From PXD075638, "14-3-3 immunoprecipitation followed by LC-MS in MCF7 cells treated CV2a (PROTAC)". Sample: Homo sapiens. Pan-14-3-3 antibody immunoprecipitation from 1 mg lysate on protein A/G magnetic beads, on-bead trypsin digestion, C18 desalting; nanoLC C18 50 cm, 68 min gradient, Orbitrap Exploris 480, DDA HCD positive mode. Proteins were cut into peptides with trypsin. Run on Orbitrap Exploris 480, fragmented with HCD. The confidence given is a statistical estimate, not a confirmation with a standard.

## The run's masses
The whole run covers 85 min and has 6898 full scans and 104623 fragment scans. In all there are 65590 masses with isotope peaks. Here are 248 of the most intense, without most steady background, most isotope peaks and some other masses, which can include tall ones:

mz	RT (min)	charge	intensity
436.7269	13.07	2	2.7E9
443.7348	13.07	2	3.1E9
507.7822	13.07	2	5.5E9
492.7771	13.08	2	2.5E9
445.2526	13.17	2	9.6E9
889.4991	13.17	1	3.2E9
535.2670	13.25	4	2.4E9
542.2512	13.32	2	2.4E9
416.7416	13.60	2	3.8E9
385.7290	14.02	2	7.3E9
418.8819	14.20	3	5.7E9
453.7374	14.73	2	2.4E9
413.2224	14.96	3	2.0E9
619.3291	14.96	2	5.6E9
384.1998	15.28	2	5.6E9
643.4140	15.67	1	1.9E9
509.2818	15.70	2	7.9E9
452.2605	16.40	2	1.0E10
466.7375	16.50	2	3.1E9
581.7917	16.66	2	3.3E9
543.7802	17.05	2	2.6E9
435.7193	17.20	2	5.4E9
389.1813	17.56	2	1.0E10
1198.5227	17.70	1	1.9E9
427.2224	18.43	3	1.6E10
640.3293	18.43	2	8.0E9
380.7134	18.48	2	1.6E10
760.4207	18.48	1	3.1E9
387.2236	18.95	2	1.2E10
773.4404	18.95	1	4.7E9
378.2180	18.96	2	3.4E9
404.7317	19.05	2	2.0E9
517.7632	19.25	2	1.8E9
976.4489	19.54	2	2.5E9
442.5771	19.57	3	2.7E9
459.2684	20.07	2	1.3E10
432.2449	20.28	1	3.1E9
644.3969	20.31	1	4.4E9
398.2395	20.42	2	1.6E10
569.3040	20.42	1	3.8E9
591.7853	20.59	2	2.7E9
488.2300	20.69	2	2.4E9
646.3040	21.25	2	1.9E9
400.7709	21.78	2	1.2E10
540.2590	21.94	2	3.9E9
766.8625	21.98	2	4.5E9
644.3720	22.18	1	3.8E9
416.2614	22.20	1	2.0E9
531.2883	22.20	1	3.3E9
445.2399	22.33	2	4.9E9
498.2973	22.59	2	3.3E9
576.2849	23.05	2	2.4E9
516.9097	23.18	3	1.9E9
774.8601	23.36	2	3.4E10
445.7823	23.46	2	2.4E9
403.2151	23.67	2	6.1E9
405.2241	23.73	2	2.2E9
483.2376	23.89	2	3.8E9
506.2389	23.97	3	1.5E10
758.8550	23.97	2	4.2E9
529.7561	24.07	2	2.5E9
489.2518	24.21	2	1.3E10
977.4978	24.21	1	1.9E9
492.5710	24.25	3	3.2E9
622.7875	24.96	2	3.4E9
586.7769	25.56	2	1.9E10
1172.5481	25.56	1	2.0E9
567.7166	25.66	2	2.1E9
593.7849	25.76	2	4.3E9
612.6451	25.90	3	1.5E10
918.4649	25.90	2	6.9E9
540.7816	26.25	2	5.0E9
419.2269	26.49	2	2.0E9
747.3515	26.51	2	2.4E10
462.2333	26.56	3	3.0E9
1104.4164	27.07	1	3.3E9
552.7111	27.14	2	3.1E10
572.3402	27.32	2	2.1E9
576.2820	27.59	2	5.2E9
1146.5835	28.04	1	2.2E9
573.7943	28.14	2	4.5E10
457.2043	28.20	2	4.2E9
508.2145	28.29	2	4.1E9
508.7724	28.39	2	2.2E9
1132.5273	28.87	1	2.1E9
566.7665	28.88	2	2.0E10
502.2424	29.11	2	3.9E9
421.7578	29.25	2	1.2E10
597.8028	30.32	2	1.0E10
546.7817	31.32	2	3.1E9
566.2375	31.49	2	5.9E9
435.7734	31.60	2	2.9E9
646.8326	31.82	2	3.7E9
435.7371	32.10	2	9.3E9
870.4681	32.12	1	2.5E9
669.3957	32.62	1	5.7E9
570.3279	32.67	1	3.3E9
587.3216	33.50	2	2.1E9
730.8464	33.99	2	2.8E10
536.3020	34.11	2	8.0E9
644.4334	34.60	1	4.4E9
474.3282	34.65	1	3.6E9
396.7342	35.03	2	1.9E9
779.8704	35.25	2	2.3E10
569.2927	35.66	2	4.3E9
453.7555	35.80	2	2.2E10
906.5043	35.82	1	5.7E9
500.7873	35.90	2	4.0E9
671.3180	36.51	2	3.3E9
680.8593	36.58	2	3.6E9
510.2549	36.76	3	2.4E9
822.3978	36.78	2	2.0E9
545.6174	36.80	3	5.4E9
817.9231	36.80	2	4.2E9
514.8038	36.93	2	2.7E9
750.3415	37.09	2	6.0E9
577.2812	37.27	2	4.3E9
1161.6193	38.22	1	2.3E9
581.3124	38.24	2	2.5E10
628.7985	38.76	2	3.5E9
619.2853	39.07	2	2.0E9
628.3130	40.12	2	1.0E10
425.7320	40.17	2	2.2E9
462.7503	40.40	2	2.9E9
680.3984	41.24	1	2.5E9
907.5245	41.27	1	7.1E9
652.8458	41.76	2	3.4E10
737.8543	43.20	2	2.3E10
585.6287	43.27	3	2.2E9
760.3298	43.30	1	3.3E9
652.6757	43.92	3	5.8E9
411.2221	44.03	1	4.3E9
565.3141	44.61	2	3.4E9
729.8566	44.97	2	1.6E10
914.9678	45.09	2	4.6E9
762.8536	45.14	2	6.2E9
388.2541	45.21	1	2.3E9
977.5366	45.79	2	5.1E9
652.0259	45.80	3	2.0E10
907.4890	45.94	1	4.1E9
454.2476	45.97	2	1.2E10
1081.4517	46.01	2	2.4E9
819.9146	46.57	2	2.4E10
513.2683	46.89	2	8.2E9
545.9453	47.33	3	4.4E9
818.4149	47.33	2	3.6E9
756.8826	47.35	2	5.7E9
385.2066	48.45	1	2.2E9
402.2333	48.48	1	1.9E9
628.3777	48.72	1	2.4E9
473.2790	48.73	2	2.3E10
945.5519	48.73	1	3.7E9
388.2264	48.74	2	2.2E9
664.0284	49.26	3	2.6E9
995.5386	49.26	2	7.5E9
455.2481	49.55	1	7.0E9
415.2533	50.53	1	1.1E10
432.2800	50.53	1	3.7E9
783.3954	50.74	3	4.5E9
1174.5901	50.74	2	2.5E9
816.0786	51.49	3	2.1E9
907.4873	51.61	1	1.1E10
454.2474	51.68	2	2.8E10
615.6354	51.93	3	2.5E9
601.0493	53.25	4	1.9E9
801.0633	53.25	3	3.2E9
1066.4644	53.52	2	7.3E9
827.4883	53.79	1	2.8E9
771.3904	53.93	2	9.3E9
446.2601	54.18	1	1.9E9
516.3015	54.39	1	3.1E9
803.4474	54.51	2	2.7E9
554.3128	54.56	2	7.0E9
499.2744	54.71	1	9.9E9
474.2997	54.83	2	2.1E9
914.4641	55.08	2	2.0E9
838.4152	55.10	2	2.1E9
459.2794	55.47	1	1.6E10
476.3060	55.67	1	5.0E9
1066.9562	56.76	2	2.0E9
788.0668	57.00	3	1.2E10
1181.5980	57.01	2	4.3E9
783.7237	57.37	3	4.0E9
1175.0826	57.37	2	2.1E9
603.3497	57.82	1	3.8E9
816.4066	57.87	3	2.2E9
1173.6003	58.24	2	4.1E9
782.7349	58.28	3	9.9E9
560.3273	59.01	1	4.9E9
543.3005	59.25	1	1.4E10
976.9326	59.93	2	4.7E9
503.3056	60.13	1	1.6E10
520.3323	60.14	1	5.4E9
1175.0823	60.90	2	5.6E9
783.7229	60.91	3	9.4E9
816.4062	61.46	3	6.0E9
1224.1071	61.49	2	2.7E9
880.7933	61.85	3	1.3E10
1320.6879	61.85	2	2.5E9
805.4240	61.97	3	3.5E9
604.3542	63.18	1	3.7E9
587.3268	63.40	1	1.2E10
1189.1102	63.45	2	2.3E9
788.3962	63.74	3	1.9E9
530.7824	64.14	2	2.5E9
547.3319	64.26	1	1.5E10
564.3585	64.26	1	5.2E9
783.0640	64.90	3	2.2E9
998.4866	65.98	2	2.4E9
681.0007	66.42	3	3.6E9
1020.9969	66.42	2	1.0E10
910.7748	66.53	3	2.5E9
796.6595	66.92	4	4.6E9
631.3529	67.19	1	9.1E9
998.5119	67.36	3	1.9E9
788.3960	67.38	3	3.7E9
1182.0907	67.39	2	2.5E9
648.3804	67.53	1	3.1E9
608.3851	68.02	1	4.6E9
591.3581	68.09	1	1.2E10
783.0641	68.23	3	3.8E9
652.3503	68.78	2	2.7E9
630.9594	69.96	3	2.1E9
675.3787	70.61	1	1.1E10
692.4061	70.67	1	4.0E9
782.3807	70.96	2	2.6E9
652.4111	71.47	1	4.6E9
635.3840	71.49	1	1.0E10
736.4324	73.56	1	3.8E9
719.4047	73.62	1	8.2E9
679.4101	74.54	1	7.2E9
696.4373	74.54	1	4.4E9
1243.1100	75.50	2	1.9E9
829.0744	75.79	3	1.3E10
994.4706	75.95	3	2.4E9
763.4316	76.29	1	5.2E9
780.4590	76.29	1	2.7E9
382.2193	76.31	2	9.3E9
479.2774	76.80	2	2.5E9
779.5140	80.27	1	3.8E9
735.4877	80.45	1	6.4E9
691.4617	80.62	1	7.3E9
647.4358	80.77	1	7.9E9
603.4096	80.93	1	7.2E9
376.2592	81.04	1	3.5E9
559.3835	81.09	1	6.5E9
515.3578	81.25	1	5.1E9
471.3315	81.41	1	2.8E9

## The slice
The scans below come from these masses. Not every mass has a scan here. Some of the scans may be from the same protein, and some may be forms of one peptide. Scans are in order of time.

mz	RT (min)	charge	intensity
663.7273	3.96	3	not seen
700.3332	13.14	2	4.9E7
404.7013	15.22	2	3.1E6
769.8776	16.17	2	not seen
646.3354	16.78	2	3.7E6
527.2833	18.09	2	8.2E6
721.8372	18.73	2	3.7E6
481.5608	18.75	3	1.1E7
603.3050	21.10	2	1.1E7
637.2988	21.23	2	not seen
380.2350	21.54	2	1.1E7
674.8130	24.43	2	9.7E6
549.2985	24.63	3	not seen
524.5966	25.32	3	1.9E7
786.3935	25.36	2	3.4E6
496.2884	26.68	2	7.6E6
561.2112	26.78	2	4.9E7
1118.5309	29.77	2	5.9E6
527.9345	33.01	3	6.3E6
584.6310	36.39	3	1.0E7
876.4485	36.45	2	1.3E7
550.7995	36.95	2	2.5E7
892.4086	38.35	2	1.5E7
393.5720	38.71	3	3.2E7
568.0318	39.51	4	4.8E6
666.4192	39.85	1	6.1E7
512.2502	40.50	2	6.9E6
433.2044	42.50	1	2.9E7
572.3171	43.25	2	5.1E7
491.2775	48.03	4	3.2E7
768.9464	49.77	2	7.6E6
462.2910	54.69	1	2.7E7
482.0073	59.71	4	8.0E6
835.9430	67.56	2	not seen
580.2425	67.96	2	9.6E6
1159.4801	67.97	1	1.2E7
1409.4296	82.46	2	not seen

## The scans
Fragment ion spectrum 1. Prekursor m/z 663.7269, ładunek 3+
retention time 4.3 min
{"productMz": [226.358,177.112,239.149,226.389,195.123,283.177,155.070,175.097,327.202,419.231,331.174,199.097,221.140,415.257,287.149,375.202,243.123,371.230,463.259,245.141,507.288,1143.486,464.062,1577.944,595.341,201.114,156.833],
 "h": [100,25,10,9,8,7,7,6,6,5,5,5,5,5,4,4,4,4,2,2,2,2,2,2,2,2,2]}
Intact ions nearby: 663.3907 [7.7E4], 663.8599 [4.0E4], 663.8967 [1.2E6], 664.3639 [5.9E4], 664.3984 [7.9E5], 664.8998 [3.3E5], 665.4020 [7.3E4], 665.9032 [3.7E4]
Rank 1: unassigned

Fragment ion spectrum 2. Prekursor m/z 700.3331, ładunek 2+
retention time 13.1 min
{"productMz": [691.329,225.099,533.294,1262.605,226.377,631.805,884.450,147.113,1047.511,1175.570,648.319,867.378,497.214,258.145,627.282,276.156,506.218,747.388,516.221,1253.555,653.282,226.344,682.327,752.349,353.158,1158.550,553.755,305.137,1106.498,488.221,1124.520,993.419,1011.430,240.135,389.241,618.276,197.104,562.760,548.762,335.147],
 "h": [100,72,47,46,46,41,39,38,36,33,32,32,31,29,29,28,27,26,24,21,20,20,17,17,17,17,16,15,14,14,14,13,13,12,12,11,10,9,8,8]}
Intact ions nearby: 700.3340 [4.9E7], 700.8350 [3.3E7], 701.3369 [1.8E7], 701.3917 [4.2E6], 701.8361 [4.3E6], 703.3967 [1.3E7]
Rank 1: HSQYHVDGSLEK
Confidence: 0.99
Ion assignments: 147.113 y1, 276.156 y2, 389.241 y3, 533.294 y5, 648.319 y6, 747.388 y7, 884.450 y8, 1047.511 y9, 1175.570 y10, 1262.605 y11, 631.805 y11²⁺, 225.099 b2, 353.158 b3, 516.221 b4, 653.282 b5, 752.349 b6, 867.378 b7, 1011.430 b9, 506.218 b9²⁺, 1124.520 b10, 562.760 b10²⁺, 1253.555 b11, 627.282 b11²⁺, 258.145 y2-H2O, 1158.550 y10-NH3, 335.147 b3-H2O, 993.419 b9-H2O, 497.214 b9-H2O²⁺, 1106.498 b10-H2O, 553.755 b10-H2O²⁺, 618.276 b11-H2O²⁺, 197.104 a2, 691.329 precursor-H2O²⁺

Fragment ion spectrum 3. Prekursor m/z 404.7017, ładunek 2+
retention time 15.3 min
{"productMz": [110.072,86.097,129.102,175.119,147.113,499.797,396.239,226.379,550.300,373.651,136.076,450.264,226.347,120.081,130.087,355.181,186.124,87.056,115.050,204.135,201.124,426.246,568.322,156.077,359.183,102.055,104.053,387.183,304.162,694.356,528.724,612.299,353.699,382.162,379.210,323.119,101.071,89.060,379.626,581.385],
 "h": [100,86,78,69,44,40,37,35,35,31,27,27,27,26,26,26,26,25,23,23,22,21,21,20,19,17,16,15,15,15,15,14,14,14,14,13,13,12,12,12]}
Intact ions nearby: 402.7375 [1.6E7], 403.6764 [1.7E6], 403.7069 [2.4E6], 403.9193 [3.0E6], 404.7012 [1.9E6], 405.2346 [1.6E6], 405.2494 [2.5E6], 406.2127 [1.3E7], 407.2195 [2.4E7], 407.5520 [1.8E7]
Rank 1: GGGSFVER
Confidence: 0.98
Ion assignments: 175.119 y1, 304.162 y2, 550.300 y4, 694.356 y6, 115.050 b2, 87.056 a2, 102.055 imm E, 120.081 imm F

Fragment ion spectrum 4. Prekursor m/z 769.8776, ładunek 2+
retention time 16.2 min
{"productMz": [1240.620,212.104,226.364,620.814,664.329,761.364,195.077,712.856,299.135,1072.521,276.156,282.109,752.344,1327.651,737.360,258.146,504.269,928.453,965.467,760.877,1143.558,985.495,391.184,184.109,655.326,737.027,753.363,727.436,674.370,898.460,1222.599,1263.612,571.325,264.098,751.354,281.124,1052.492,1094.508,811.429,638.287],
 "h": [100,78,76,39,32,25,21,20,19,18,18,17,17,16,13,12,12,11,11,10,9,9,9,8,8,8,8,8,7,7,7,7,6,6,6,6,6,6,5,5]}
Rank 1: NPSPASSSHAVLDEK
Confidence: 0.99
Ion assignments: 276.156 y2, 391.184 y3, 504.269 y4, 674.370 y6, 811.429 y7, 898.460 y8, 985.495 y9, 1072.521 y10, 1143.558 y11, 1240.620 y12, 620.814 y12²⁺, 1327.651 y13, 664.329 y13²⁺, 712.856 y14²⁺, 212.104 b2, 299.135 b3, 1263.612 b13, 258.146 y2-H2O, 1222.599 y12-H2O, 655.326 y13-H2O²⁺, 195.077 b2-NH3, 281.124 b3-H2O, 282.109 b3-NH3, 184.109 a2, 760.877 precursor-H2O²⁺, 761.364 precursor-NH3²⁺

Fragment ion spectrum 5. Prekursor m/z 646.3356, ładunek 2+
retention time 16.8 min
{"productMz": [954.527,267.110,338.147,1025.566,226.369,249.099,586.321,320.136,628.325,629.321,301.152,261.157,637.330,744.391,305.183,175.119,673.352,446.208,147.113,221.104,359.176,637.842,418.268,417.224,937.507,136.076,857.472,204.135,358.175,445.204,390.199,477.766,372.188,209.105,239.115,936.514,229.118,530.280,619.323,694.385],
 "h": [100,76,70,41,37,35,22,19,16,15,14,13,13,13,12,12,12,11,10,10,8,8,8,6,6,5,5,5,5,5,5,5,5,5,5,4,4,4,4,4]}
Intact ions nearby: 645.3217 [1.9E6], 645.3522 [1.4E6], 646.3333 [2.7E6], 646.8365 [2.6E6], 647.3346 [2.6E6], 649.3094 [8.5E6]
Rank 1: EHAPLASPVENK
Confidence: 0.99
Ion assignments: 147.113 y1, 261.157 y2, 390.199 y3, 586.321 y5, 673.352 y6, 744.391 y7, 857.472 y8, 954.527 y9, 477.766 y9²⁺, 1025.566 y10, 267.110 b2, 338.147 b3, 619.323 b6, 372.188 y3-H2O, 936.514 y9-H2O, 937.507 y9-NH3, 249.099 b2-H2O, 320.136 b3-H2O, 239.115 a2, 637.330 precursor-H2O²⁺, 209.105 internal-HA, 229.118 internal-VE

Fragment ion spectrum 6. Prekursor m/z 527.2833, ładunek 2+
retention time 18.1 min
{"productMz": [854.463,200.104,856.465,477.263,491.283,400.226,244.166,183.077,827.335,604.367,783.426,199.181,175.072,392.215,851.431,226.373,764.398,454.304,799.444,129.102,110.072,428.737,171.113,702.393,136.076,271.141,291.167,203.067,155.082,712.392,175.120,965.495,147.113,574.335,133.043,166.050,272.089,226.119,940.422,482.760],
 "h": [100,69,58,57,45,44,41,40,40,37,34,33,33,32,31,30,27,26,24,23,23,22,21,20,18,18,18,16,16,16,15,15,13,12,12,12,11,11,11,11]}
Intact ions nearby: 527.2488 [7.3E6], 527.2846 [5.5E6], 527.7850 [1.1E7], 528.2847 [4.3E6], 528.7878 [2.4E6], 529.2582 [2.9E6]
Rank 1: AQAAEEPLPK
Confidence: 0.99
Ion assignments: 147.113 y1, 244.166 y2, 454.304 y4, 712.392 y6, 783.426 y7, 392.215 y7²⁺, 854.463 y8, 200.104 b2, 271.141 b3, 129.102 y1-H2O, 965.495 y9-NH3, 482.760 y9-H2O²⁺, 183.077 b2-NH3
Another precursor seems to contribute: DSSC(+57.02)IVTSGK (2+, m/z 527.25): 203.067 b2, 291.167 y3, 491.283 y5, 604.367 y6, 764.398 y7, 851.431 y8

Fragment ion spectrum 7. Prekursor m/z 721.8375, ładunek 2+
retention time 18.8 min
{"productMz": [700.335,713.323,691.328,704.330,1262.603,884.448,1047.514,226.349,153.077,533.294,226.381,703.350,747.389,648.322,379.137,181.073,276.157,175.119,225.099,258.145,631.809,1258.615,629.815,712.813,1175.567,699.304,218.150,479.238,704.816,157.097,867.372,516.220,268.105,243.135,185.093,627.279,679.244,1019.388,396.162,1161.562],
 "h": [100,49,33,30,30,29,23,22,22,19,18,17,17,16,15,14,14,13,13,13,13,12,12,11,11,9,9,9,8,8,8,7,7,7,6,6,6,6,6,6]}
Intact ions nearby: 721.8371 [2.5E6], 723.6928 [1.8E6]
Against scan 2, this peptide measures about 43.01 Da heavier. Recurring here: scan 2's y5, y6, y7, y8, y9, y10, y11 and y11²⁺. Moved by the same mass: scan 2's b2 to 268.105, b3 to 396.162.
Rank 1: (+43.01)-HSQYHVDGSLEK
Confidence: 0.90
Ion assignments: 276.157 y2, 533.294 y5, 648.322 y6, 747.389 y7, 884.448 y8, 1047.514 y9, 1175.567 y10, 1262.603 y11, 631.809 y11²⁺, 181.073 b1, 268.105 b2, 396.162 b3, 258.145 y2-H2O, 379.137 b3-NH3, 153.077 a1, 713.323 precursor-NH3²⁺, 243.135 internal-LE, 516.220 internal-SQYH

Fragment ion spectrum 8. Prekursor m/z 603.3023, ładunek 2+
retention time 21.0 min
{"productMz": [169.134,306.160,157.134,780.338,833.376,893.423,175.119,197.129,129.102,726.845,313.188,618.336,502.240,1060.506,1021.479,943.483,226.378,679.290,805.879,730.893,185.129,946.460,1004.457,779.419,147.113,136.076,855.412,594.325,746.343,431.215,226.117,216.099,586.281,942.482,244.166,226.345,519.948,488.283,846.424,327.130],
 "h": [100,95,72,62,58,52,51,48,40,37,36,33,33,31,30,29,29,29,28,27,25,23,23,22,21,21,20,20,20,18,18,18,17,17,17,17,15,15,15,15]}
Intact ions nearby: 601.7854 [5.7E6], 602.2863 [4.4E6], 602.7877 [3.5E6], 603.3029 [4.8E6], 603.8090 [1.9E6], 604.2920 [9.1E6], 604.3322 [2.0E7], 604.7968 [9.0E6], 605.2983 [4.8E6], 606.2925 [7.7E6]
Rank 1: AIQLTSDESNK
Confidence: 0.99
Ion assignments: 147.113 y1, 679.290 y6, 780.338 y7, 893.423 y8, 1021.479 y9, 185.129 b2, 313.188 b3, 129.102 y1-H2O, 1004.457 y9-NH3, 502.240 y9-H2O²⁺, 157.134 a2

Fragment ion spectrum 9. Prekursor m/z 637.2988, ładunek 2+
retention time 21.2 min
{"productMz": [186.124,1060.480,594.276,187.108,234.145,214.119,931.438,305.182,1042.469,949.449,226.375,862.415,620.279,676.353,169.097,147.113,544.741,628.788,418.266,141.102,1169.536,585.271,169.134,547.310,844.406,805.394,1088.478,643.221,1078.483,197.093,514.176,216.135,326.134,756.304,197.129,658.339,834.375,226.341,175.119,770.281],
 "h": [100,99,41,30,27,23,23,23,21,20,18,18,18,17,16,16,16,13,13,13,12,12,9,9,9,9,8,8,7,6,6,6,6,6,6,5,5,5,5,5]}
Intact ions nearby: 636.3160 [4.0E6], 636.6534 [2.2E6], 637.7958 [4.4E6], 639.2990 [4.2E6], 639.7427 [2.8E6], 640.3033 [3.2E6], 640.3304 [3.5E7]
Rank 1: NVES(-18.01)GEEELASK
Confidence: 0.60
Other candidates: NVE(-18.01)SGEEELASK [0.25]
Localization is not certain.
Ion assignments for the leading candidate: 147.113 y1, 234.145 y2, 305.182 y3, 418.266 y4, 547.310 y5, 676.353 y6, 805.394 y7, 862.415 y8, 931.438 y9, 1060.480 y10, 214.119 b2, 216.135 y2-H2O, 658.339 y6-H2O, 844.406 y8-H2O, 1042.469 y10-H2O, 197.093 b2-NH3, 326.134 b3-NH3, 186.124 a2, 628.788 precursor-NH3²⁺

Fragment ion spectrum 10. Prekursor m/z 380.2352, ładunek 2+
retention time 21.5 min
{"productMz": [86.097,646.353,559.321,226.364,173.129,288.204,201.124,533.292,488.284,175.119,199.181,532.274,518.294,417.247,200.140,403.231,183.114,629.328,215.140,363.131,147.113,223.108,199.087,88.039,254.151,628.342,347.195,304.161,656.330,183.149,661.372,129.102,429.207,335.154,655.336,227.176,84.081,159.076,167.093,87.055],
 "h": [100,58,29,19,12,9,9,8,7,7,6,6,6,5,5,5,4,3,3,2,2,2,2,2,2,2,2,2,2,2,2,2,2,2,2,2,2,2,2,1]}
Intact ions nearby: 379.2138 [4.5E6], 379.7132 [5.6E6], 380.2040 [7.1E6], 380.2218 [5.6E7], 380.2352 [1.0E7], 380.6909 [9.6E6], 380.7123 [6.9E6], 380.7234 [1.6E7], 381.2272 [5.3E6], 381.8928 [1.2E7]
Rank 1: AKAEAIR with an M+1 precursor
Confidence: 0.65
Ion assignments: 175.119 y1, 288.204 y2, 488.284 y4, 559.321 y5, 200.140 b2, 183.114 b2-NH3, 254.151 b3-NH3, 84.081 imm K-NH3, 86.097 imm L/I

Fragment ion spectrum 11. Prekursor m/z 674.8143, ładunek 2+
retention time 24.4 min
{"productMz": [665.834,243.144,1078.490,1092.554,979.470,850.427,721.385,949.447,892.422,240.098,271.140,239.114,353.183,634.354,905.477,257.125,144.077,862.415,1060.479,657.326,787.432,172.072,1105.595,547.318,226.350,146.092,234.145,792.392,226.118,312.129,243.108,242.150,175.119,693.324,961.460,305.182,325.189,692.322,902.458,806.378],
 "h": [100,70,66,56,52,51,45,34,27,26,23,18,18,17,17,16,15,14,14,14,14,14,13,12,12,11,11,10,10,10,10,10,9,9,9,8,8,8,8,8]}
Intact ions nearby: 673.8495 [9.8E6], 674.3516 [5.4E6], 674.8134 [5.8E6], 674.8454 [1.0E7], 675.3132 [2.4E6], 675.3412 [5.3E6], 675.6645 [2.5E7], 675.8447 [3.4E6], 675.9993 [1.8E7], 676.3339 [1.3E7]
Rank 1: (+57.02)-NVESGEEELASK
Confidence: 0.85
Ion assignments: 234.145 y2, 305.182 y3, 862.415 y8, 949.447 y9, 1078.490 y10, 172.072 b1, 271.140 b2, 1060.479 y10-H2O, 144.077 a1, 243.144 a2

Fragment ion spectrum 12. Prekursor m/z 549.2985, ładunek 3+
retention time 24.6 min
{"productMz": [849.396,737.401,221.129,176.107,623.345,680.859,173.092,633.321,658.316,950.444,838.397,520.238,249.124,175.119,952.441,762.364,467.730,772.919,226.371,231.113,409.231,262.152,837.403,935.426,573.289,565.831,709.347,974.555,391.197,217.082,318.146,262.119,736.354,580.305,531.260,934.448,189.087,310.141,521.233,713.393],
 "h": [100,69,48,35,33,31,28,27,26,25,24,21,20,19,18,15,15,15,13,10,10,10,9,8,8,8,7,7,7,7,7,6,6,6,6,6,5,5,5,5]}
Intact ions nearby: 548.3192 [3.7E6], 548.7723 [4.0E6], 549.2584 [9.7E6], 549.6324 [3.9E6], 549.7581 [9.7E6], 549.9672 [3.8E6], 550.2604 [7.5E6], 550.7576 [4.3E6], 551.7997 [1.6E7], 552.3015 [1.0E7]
Rank 1: TALDDRPQVLQPHR
Confidence: 0.99
Ion assignments: 175.119 y1, 409.231 y3, 974.555 y8, 565.831 y9²⁺, 623.345 y10²⁺, 680.859 y11²⁺, 737.401 y12²⁺, 772.919 y13²⁺, 173.092 b2
Another precursor seems to contribute: FTSELEESR (2+, m/z 549.26): 249.124 b2, 262.152 y2, 391.197 y3, 520.238 y4, 633.321 y5, 762.364 y6, 849.396 y7, 950.444 y8

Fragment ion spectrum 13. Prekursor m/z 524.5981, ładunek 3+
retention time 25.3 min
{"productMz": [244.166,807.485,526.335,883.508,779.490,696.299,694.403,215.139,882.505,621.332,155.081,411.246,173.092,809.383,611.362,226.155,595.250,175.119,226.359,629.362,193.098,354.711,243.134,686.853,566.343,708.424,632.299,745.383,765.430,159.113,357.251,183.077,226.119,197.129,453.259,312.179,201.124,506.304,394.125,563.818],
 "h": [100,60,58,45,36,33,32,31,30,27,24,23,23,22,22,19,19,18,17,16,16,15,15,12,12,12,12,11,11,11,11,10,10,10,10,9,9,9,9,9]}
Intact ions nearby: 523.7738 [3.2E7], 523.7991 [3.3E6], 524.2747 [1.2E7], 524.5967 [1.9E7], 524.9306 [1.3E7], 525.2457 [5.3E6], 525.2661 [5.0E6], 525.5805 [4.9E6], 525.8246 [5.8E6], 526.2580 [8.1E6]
Rank 1: EAMDDKPGVSGQLPK
Confidence: 0.90
Ion assignments: 244.166 y2, 357.251 y3, 629.362 y6, 882.505 y9, 226.155 y2-H2O, 611.362 y6-H2O, 183.077 b2-H2O, 173.092 a2

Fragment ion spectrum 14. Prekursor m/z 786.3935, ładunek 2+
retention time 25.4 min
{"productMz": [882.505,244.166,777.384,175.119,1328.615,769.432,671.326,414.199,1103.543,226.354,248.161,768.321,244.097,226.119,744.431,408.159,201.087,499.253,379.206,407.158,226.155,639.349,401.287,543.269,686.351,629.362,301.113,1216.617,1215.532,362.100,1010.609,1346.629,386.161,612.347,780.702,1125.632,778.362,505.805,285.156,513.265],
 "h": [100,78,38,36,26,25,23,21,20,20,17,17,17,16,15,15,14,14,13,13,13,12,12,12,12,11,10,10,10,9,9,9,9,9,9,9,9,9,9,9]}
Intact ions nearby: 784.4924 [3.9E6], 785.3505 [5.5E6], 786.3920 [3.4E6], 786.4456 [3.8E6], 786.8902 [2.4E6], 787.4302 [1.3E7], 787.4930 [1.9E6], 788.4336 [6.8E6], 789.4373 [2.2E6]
The same neutral mass as scan 13, at another charge and at about the same time. The peaks in common include that scan's y2, y6 and y9.
Rank 1: EAMDDKPGVSGQLPK
Confidence: 0.99
Ion assignments: 244.166 y2, 629.362 y6, 882.505 y9, 1010.609 y10, 505.805 y10²⁺, 1125.632 y11, 686.351 y13²⁺, 201.087 b2, 1215.532 b12, 1328.615 b13, 226.155 y2-H2O, 777.384 precursor-H2O²⁺, 362.100 internal-MDD

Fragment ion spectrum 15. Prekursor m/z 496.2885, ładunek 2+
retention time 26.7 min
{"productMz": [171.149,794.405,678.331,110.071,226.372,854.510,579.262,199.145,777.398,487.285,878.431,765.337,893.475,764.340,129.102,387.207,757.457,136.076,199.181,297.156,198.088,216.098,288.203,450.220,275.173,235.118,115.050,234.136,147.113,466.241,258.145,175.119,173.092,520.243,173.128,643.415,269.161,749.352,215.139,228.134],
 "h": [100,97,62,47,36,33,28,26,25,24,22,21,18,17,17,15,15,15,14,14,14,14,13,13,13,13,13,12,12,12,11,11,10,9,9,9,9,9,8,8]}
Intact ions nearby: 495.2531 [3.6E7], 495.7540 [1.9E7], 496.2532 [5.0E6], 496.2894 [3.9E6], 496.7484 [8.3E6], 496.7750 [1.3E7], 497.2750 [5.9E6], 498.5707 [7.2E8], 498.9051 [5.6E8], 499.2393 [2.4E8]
Rank 1: HPNIIELR
Confidence: 0.99
Ion assignments: 175.119 y1, 288.203 y2, 643.415 y5, 757.457 y6, 854.510 y7, 235.118 b2, 487.285 precursor-H2O²⁺, 110.071 imm H

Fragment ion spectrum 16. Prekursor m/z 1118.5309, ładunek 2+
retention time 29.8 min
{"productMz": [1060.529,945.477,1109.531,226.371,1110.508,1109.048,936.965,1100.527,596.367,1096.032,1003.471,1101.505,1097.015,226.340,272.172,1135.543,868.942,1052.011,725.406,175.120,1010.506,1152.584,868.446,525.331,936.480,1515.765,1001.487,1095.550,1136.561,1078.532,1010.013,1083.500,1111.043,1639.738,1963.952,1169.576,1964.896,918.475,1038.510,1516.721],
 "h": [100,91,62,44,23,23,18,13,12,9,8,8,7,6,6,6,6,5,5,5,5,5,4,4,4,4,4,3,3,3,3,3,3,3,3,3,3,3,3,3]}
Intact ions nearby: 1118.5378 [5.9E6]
Rank 1: DTEPGPASGGTLGPSGEEAPRPR with an M+1 precursor
Confidence: 0.99
Ion assignments: 175.120 y1, 272.172 y2, 525.331 y4, 596.367 y5, 725.406 y6, 1095.550 y10, 1152.584 y11, 868.446 y18²⁺, 945.477 y20²⁺, 1010.013 y21²⁺, 1060.529 y22²⁺, 1083.500 b12, 1639.738 b18, 1078.532 y10-NH3, 1135.543 y11-NH3, 936.480 y20-H2O²⁺, 936.965 y20-NH3²⁺, 1001.487 y21-NH3²⁺, 1052.011 y22-NH3²⁺, 1109.048 precursor-H2O²⁺, 1109.531 precursor-NH3²⁺, 868.942 y18²⁺+i, 1010.506 y21²⁺+i

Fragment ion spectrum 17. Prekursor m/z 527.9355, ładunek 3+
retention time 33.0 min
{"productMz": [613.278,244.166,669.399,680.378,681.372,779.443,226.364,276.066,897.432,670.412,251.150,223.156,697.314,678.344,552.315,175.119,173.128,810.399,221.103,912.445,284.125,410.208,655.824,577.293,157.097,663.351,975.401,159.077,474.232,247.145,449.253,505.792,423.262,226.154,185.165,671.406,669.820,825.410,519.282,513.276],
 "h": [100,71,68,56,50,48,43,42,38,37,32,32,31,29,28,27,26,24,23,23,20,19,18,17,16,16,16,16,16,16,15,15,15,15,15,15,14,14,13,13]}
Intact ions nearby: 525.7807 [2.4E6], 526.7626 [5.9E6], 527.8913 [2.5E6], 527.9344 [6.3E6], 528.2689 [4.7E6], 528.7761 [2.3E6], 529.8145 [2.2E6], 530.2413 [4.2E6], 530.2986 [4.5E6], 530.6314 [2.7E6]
Rank 1: HLDTLTEHYDIPK
Confidence: 0.90
Ion assignments: 244.166 y2, 251.150 b2, 810.399 b7, 474.232 b8²⁺, 613.278 b10²⁺, 669.820 b11²⁺, 226.154 y2-H2O, 663.351 b6-H2O, 223.156 a2

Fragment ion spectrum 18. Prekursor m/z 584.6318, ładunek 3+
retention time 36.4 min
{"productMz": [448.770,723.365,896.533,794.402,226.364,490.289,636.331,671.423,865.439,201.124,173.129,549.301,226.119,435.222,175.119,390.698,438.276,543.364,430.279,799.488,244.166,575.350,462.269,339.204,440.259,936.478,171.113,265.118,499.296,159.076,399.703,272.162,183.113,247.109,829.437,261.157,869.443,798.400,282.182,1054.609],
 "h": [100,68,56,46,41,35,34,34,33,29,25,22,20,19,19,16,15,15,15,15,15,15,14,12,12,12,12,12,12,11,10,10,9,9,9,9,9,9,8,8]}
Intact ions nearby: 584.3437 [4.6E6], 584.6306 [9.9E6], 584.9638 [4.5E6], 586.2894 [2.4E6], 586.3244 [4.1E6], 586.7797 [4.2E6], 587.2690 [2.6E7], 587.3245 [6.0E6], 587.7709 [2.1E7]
Rank 1: VTVGDAATTAAASSSSVTR
Confidence: 0.99
Ion assignments: 175.119 y1, 462.269 y4, 549.301 y5, 636.331 y6, 723.365 y7, 794.402 y8, 865.439 y9, 936.478 y10, 201.124 b2, 183.113 b2-H2O, 282.182 b3-H2O, 339.204 b4-H2O, 798.400 b9-H2O, 869.443 b10-H2O, 173.129 a2

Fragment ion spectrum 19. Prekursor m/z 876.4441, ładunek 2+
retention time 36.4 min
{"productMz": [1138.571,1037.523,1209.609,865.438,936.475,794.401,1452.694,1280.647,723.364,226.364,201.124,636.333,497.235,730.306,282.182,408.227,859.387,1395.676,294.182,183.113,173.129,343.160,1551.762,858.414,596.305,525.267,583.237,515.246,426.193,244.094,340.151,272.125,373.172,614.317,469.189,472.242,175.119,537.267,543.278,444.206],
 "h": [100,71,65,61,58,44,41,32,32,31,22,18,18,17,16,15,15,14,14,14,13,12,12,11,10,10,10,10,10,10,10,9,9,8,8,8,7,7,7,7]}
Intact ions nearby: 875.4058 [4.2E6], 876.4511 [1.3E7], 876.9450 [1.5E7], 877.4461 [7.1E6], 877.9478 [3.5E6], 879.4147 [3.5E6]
Same neutral mass as scan 18, at another charge and at about the same time. Shared peaks include scan 18's b2, y1, y6, y7, y8, y9 and y10.
Rank 1: VTVGDAATTAAASSSSVTR
Confidence: 0.99
Ion assignments: 175.119 y1, 636.333 y6, 723.364 y7, 794.401 y8, 865.438 y9, 936.475 y10, 1037.523 y11, 1138.571 y12, 1209.609 y13, 1280.647 y14, 1395.676 y15, 1452.694 y16, 1551.762 y17, 201.124 b2, 472.242 b5, 543.278 b6, 614.317 b7, 183.113 b2-H2O, 282.182 b3-H2O, 525.267 b6-H2O, 596.305 b7-H2O, 173.129 a2, 244.094 internal-GDA, 272.125 internal-VGD, 343.160 internal-VGDA, 373.172 internal-TVGD

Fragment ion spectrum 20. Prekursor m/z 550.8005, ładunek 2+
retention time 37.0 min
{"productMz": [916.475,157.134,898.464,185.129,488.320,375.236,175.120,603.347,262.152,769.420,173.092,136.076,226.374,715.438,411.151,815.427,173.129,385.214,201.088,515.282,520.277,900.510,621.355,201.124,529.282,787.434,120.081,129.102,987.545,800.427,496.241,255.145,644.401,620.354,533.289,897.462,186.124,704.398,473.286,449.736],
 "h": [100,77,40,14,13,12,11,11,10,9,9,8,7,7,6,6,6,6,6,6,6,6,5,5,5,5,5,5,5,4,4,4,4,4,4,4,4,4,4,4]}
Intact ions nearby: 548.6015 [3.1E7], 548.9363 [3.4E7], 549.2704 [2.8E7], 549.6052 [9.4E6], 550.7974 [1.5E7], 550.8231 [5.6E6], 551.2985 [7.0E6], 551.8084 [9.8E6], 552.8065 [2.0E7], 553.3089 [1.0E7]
Rank 1: AIET(-18.01)TDIISR
Confidence: 0.85
Ion assignments: 175.120 y1, 262.152 y2, 375.236 y3, 488.320 y4, 603.347 y5, 704.398 y6, 787.434 y7, 916.475 y8, 515.282 y9²⁺, 185.129 b2, 769.420 y7-H2O, 385.214 y7-H2O²⁺, 898.464 y8-H2O, 449.736 y8-H2O²⁺, 157.134 a2, 173.129 internal-IS-CO, 201.124 internal-IS

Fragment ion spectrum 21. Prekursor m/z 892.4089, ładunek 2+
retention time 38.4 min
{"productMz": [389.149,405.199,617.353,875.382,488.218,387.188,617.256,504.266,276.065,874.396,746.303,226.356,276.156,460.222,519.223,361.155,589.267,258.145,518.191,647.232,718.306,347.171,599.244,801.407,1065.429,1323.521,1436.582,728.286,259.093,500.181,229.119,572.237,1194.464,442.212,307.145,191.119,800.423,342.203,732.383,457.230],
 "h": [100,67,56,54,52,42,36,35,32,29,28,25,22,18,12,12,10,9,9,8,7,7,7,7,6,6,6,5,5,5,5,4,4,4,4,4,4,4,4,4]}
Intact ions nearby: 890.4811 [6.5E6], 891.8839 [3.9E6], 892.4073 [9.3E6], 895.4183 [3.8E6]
Rank 1: PVEEAEEEAPEASTAPK
Confidence: 0.60
Ion assignments: 800.423 y8

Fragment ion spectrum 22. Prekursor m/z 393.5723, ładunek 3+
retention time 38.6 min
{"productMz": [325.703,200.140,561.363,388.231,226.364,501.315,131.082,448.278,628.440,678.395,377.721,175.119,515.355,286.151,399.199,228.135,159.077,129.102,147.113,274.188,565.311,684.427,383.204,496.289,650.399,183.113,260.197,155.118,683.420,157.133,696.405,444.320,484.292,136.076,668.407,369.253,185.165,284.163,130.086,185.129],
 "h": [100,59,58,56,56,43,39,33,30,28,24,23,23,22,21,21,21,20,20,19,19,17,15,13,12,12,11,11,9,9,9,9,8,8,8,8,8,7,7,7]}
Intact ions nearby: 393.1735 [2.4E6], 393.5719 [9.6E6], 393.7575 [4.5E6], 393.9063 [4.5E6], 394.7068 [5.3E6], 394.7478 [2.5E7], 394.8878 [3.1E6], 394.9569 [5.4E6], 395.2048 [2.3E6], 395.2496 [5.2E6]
Rank 1: REPLS(-18.01)LINVR
Confidence: 0.90
Ion assignments: 175.119 y1, 274.188 y2, 388.231 y3, 501.315 y4, 683.420 y6, 286.151 b2, 383.204 b3, 496.289 b4, 565.311 b5, 678.395 b6, 484.292 y4-NH3, 650.399 a6

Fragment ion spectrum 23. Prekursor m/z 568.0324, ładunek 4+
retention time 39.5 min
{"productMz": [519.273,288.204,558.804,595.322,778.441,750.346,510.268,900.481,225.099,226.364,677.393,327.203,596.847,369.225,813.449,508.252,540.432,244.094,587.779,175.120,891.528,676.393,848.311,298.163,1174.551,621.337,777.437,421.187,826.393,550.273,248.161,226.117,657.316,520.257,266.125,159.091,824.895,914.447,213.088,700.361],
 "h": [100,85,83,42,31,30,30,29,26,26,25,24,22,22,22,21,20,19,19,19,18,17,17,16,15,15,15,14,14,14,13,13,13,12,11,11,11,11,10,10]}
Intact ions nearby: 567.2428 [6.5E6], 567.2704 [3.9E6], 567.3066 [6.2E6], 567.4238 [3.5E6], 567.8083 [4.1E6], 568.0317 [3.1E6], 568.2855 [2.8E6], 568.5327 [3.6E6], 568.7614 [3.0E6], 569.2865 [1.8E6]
Rank 1: HQELLC(+57.02)SVKPFIC(+57.02)HVC(+57.02)NK
Confidence: 0.90
Ion assignments: 421.187 y3, 520.257 y4, 657.316 y5, 1174.551 y9, 587.779 y9²⁺, 824.895 y13²⁺, 266.125 b2, 508.252 b4, 621.337 b5

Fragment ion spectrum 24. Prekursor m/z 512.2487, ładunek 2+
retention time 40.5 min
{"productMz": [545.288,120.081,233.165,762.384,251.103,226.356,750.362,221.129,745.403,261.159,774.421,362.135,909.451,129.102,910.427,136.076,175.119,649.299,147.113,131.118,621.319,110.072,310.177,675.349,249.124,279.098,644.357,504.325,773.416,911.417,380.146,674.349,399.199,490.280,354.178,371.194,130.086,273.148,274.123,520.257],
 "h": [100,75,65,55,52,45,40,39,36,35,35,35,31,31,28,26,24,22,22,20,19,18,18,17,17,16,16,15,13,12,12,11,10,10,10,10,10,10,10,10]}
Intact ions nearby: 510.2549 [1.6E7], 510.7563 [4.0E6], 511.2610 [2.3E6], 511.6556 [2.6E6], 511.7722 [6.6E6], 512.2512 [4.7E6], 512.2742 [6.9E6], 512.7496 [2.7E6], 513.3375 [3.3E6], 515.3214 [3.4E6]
Rank 1: DYTVPLC(+57.02)R
Confidence: 0.95
Ion assignments: 175.119 y1, 545.288 y4, 273.148 y4²⁺, 644.357 y5, 745.403 y6, 279.098 b2, 380.146 b3, 362.135 b3-H2O, 251.103 a2, 136.076 imm Y

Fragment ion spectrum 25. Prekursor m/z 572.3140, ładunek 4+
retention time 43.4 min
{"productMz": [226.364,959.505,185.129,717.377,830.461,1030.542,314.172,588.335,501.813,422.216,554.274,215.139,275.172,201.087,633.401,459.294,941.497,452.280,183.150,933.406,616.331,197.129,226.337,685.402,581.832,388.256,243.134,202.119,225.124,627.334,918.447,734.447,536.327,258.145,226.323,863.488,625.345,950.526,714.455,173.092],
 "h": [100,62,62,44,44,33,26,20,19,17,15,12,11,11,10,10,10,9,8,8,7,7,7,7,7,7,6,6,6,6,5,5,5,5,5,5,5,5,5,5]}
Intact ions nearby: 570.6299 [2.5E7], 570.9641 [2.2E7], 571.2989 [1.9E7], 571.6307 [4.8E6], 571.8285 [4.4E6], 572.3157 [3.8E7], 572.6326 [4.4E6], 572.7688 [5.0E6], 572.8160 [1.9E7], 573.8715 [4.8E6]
Rank 1: RPRPPVLSVC(+57.02)SSSETPYLLK
Confidence: 0.90
Ion assignments: 633.401 y5, 734.447 y6, 863.488 y7, 950.526 y8, 452.280 b8²⁺, 501.813 b9²⁺, 581.832 b10²⁺, 625.345 b11²⁺
Another precursor seems to contribute: LAELEEALQK (2+, m/z 572.32): 185.129 b2, 275.172 y2, 314.172 b3, 388.256 y3, 459.294 y4, 588.335 y5, 717.377 y6, 830.461 y7, 959.505 y8, 1030.542 y9

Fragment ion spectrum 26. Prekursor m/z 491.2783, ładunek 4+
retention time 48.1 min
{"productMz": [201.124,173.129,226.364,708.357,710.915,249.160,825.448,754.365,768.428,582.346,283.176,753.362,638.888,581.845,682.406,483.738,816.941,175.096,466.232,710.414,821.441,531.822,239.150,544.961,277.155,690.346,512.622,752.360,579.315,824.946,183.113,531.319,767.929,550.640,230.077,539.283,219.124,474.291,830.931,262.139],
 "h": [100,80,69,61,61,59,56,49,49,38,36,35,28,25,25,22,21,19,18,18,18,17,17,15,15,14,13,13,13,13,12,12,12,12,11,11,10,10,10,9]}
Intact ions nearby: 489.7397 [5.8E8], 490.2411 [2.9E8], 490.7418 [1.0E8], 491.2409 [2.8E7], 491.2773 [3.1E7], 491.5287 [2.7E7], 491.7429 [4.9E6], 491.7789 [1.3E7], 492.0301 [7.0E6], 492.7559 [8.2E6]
Rank 1: LSLNNGSITHLVIRPN(+0.98)GR
Confidence: 0.40
Ion assignments: 531.822 y9²⁺, 582.346 y10²⁺, 638.888 y11²⁺, 682.406 y12²⁺, 710.915 y13²⁺, 767.929 y14²⁺, 824.946 y15²⁺, 201.124 b2, 183.113 b2-H2O, 173.129 a2

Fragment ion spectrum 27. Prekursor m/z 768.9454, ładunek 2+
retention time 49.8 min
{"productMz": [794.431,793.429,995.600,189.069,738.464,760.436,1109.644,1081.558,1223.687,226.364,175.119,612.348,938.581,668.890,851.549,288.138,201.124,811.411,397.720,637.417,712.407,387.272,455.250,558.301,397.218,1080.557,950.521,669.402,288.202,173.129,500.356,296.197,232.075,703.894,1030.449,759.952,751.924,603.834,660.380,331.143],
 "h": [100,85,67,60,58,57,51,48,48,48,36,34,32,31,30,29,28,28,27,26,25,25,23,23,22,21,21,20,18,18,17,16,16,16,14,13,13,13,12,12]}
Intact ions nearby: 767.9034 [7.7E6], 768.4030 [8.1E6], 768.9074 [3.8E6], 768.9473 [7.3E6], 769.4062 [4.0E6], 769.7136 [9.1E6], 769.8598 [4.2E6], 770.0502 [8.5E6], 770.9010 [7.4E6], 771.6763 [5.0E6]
Rank 1: LSLNNGSITHLVIR
Confidence: 0.99
Ion assignments: 175.119 y1, 288.202 y2, 387.272 y3, 500.356 y4, 637.417 y5, 738.464 y6, 851.549 y7, 938.581 y8, 995.600 y9, 1109.644 y10, 1223.687 y11, 612.348 y11²⁺, 668.890 y12²⁺, 712.407 y13²⁺, 201.124 b2, 603.834 y11-NH3²⁺, 660.380 y12-NH3²⁺, 703.894 y13-NH3²⁺, 296.197 b3-H2O, 173.129 a2, 760.436 precursor-NH3²⁺

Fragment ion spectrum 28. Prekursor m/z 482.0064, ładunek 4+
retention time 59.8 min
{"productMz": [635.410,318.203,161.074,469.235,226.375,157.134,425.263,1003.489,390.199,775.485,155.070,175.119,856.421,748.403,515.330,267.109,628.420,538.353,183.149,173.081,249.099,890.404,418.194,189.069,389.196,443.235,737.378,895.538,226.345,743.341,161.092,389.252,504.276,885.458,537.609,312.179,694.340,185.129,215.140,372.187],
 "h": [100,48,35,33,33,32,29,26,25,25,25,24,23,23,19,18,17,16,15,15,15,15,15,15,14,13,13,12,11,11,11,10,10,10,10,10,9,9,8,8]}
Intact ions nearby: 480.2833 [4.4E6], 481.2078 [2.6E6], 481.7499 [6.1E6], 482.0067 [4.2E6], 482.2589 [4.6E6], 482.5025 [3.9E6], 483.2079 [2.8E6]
Rank 1: GMLYLHEEAFVPILHR
Confidence: 0.90
Ion assignments: 175.119 y1, 312.179 y2, 425.263 y3, 538.353 y4, 318.203 y5²⁺, 189.069 b2, 694.340 b12²⁺, 161.074 a2
Another precursor seems to contribute: ALEHAFQLEHIMDLTR (4+, m/z 481.75): 185.129 b2, 389.252 y3, 504.276 y4, 748.403 y6, 885.458 y7

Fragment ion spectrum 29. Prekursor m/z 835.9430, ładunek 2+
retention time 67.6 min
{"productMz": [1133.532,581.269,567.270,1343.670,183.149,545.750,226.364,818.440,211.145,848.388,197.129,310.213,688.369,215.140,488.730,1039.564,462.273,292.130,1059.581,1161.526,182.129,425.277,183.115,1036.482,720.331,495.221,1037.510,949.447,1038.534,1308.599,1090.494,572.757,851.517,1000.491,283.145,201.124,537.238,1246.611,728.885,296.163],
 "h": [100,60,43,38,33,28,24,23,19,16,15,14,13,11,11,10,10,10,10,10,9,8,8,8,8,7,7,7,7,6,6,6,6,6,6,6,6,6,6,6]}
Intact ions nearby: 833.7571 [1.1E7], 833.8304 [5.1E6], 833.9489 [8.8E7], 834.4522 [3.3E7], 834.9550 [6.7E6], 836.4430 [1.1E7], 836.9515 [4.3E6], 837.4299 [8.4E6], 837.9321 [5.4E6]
Rank 1: LTLPIPSTC(+57.02)PEPFAK
Confidence: 0.99
Ion assignments: 462.273 y4, 688.369 y6, 949.447 y8, 1036.482 y9, 1133.532 y10, 567.270 y10²⁺, 1246.611 y11, 1343.670 y12, 728.885 y13²⁺, 215.140 b2, 425.277 b4, 201.124 y2-NH3, 197.129 b2-H2O, 310.213 b3-H2O, 183.149 internal-LP-CO, 211.145 internal-LP

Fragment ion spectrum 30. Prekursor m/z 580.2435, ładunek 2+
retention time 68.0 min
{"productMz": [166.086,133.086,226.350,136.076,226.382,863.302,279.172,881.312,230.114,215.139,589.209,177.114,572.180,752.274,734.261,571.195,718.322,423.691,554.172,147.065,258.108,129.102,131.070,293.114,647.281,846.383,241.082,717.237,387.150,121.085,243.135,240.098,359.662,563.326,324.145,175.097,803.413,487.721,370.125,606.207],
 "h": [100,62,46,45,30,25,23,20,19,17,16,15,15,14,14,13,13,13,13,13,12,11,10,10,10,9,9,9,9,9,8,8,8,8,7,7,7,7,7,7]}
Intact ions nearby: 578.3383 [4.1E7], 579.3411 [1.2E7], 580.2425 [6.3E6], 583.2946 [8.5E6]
Rank 1: QEEDSYEIF
Confidence: 0.99
Ion assignments: 166.086 y1, 279.172 y2, 258.108 b2, 387.150 b3, 589.209 b5, 752.274 b6, 881.312 b7, 240.098 b2-H2O, 241.082 b2-NH3, 370.125 b3-NH3, 571.195 b5-H2O, 572.180 b5-NH3, 734.261 b6-H2O, 863.302 b7-H2O, 230.114 a2, 215.139 internal-EI-CO, 243.135 internal-EI, 293.114 internal-YE, 136.076 imm Y

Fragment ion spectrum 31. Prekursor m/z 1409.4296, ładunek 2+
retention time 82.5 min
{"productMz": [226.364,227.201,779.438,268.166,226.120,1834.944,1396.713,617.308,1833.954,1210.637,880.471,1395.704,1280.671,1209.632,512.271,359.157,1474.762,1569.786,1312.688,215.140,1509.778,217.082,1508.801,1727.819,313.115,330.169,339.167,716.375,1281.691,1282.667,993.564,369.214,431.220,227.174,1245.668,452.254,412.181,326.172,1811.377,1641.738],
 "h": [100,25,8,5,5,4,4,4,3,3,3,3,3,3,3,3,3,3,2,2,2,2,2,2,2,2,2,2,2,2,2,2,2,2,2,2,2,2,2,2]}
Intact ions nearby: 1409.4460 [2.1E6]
Rank 1: unknown

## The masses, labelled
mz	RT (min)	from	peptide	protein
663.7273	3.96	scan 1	unknown	-
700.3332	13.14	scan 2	HSQYHVDGSLEK	PGAM5
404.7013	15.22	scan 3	GGGSFVER	SHKBP1
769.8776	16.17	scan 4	NPSPASSSHAVLDEK	ZBTB21
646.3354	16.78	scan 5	EHAPLASPVENK	ZBTB21
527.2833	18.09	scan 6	AQAAEEPLPK	MAP3K21
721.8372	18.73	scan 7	(+43.01)-HSQYHVDGSLEK	PGAM5
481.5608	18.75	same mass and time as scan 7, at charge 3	(+43.01)-HSQYHVDGSLEK	PGAM5
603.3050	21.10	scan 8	AIQLTSDESNK	MAP3K21
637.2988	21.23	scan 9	NVES(-18.01)GEEELASK (site uncertain)	PGAM5
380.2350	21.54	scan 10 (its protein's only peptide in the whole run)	AKAEAIR with an M+1 precursor (uncertain)	STOML2, if the peptide is right (rests on one peptide)
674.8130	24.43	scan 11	(+57.02)-NVESGEEELASK	PGAM5
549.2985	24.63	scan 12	TALDDRPQVLQPHR	ZBTB21
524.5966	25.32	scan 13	EAMDDKPGVSGQLPK	ZBTB21
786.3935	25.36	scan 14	EAMDDKPGVSGQLPK	ZBTB21
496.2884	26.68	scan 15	HPNIIELR	MAP3K21
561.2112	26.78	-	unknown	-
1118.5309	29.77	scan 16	DTEPGPASGGTLGPSGEEAPRPR with an M+1 precursor	MTSS2
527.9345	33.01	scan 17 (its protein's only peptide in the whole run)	HLDTLTEHYDIPK	FAM32A (rests on one peptide)
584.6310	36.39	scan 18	VTVGDAATTAAASSSSVTR	ZBTB21
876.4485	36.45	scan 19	VTVGDAATTAAASSSSVTR	ZBTB21
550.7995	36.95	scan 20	AIET(-18.01)TDIISR	PGAM5
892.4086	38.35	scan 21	PVEEAEEEAPEASTAPK (uncertain)	ZBTB21, if the peptide is right
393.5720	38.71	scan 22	REPLS(-18.01)LINVR	PGAM5
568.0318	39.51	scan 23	HQELLC(+57.02)SVKPFIC(+57.02)HVC(+57.02)NK	ZBTB21
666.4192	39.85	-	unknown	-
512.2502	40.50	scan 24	DYTVPLC(+57.02)R	MAP3K21
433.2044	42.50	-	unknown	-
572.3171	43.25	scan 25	RPRPPVLSVC(+57.02)SSSETPYLLK	ZBTB21
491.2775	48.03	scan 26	LSLNNGSITHLVIRPN(+0.98)GR (only a guess)	PGAM5, if the peptide is right
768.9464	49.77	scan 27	LSLNNGSITHLVIR	PGAM5
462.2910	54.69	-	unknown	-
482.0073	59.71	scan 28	GMLYLHEEAFVPILHR	MAP3K21
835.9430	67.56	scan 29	LTLPIPSTC(+57.02)PEPFAK	MAP3K21
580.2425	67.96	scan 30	QEEDSYEIF	PGAM5
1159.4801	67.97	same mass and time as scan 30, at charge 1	QEEDSYEIF	PGAM5
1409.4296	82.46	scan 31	unknown	-

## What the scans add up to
- Scans 2, 7, 9, 11, 20, 22, 27 and 30: 6 peptides of Serine/threonine-protein phosphatase PGAM5, mitochondrial (PGAM5, Q96HS1). These scans cover residues 65-74, 77-88, 105-116, 153-162, 219-227 and 252-265 of its 289 residues. Scan 26 may belong here too.
- Scans 4, 5, 12, 13, 14, 18, 19, 23 and 25: 7 peptides of Zinc finger and BTB domain-containing protein 21 (ZBTB21, Q9ULJ3). These scans cover residues 250-264, 274-293, 393-406, 446-464, 603-617, 708-719 and 927-944 of its 1066 residues. Scan 21 may belong here too.
- Scans 6, 8, 15, 24, 28 and 29: 6 peptides of Mitogen-activated protein kinase kinase kinase 21 (MAP3K21, Q5TCX8). These scans cover residues 180-187, 247-262, 361-375, 556-566, 745-754 and 1010-1017 of its 1036 residues.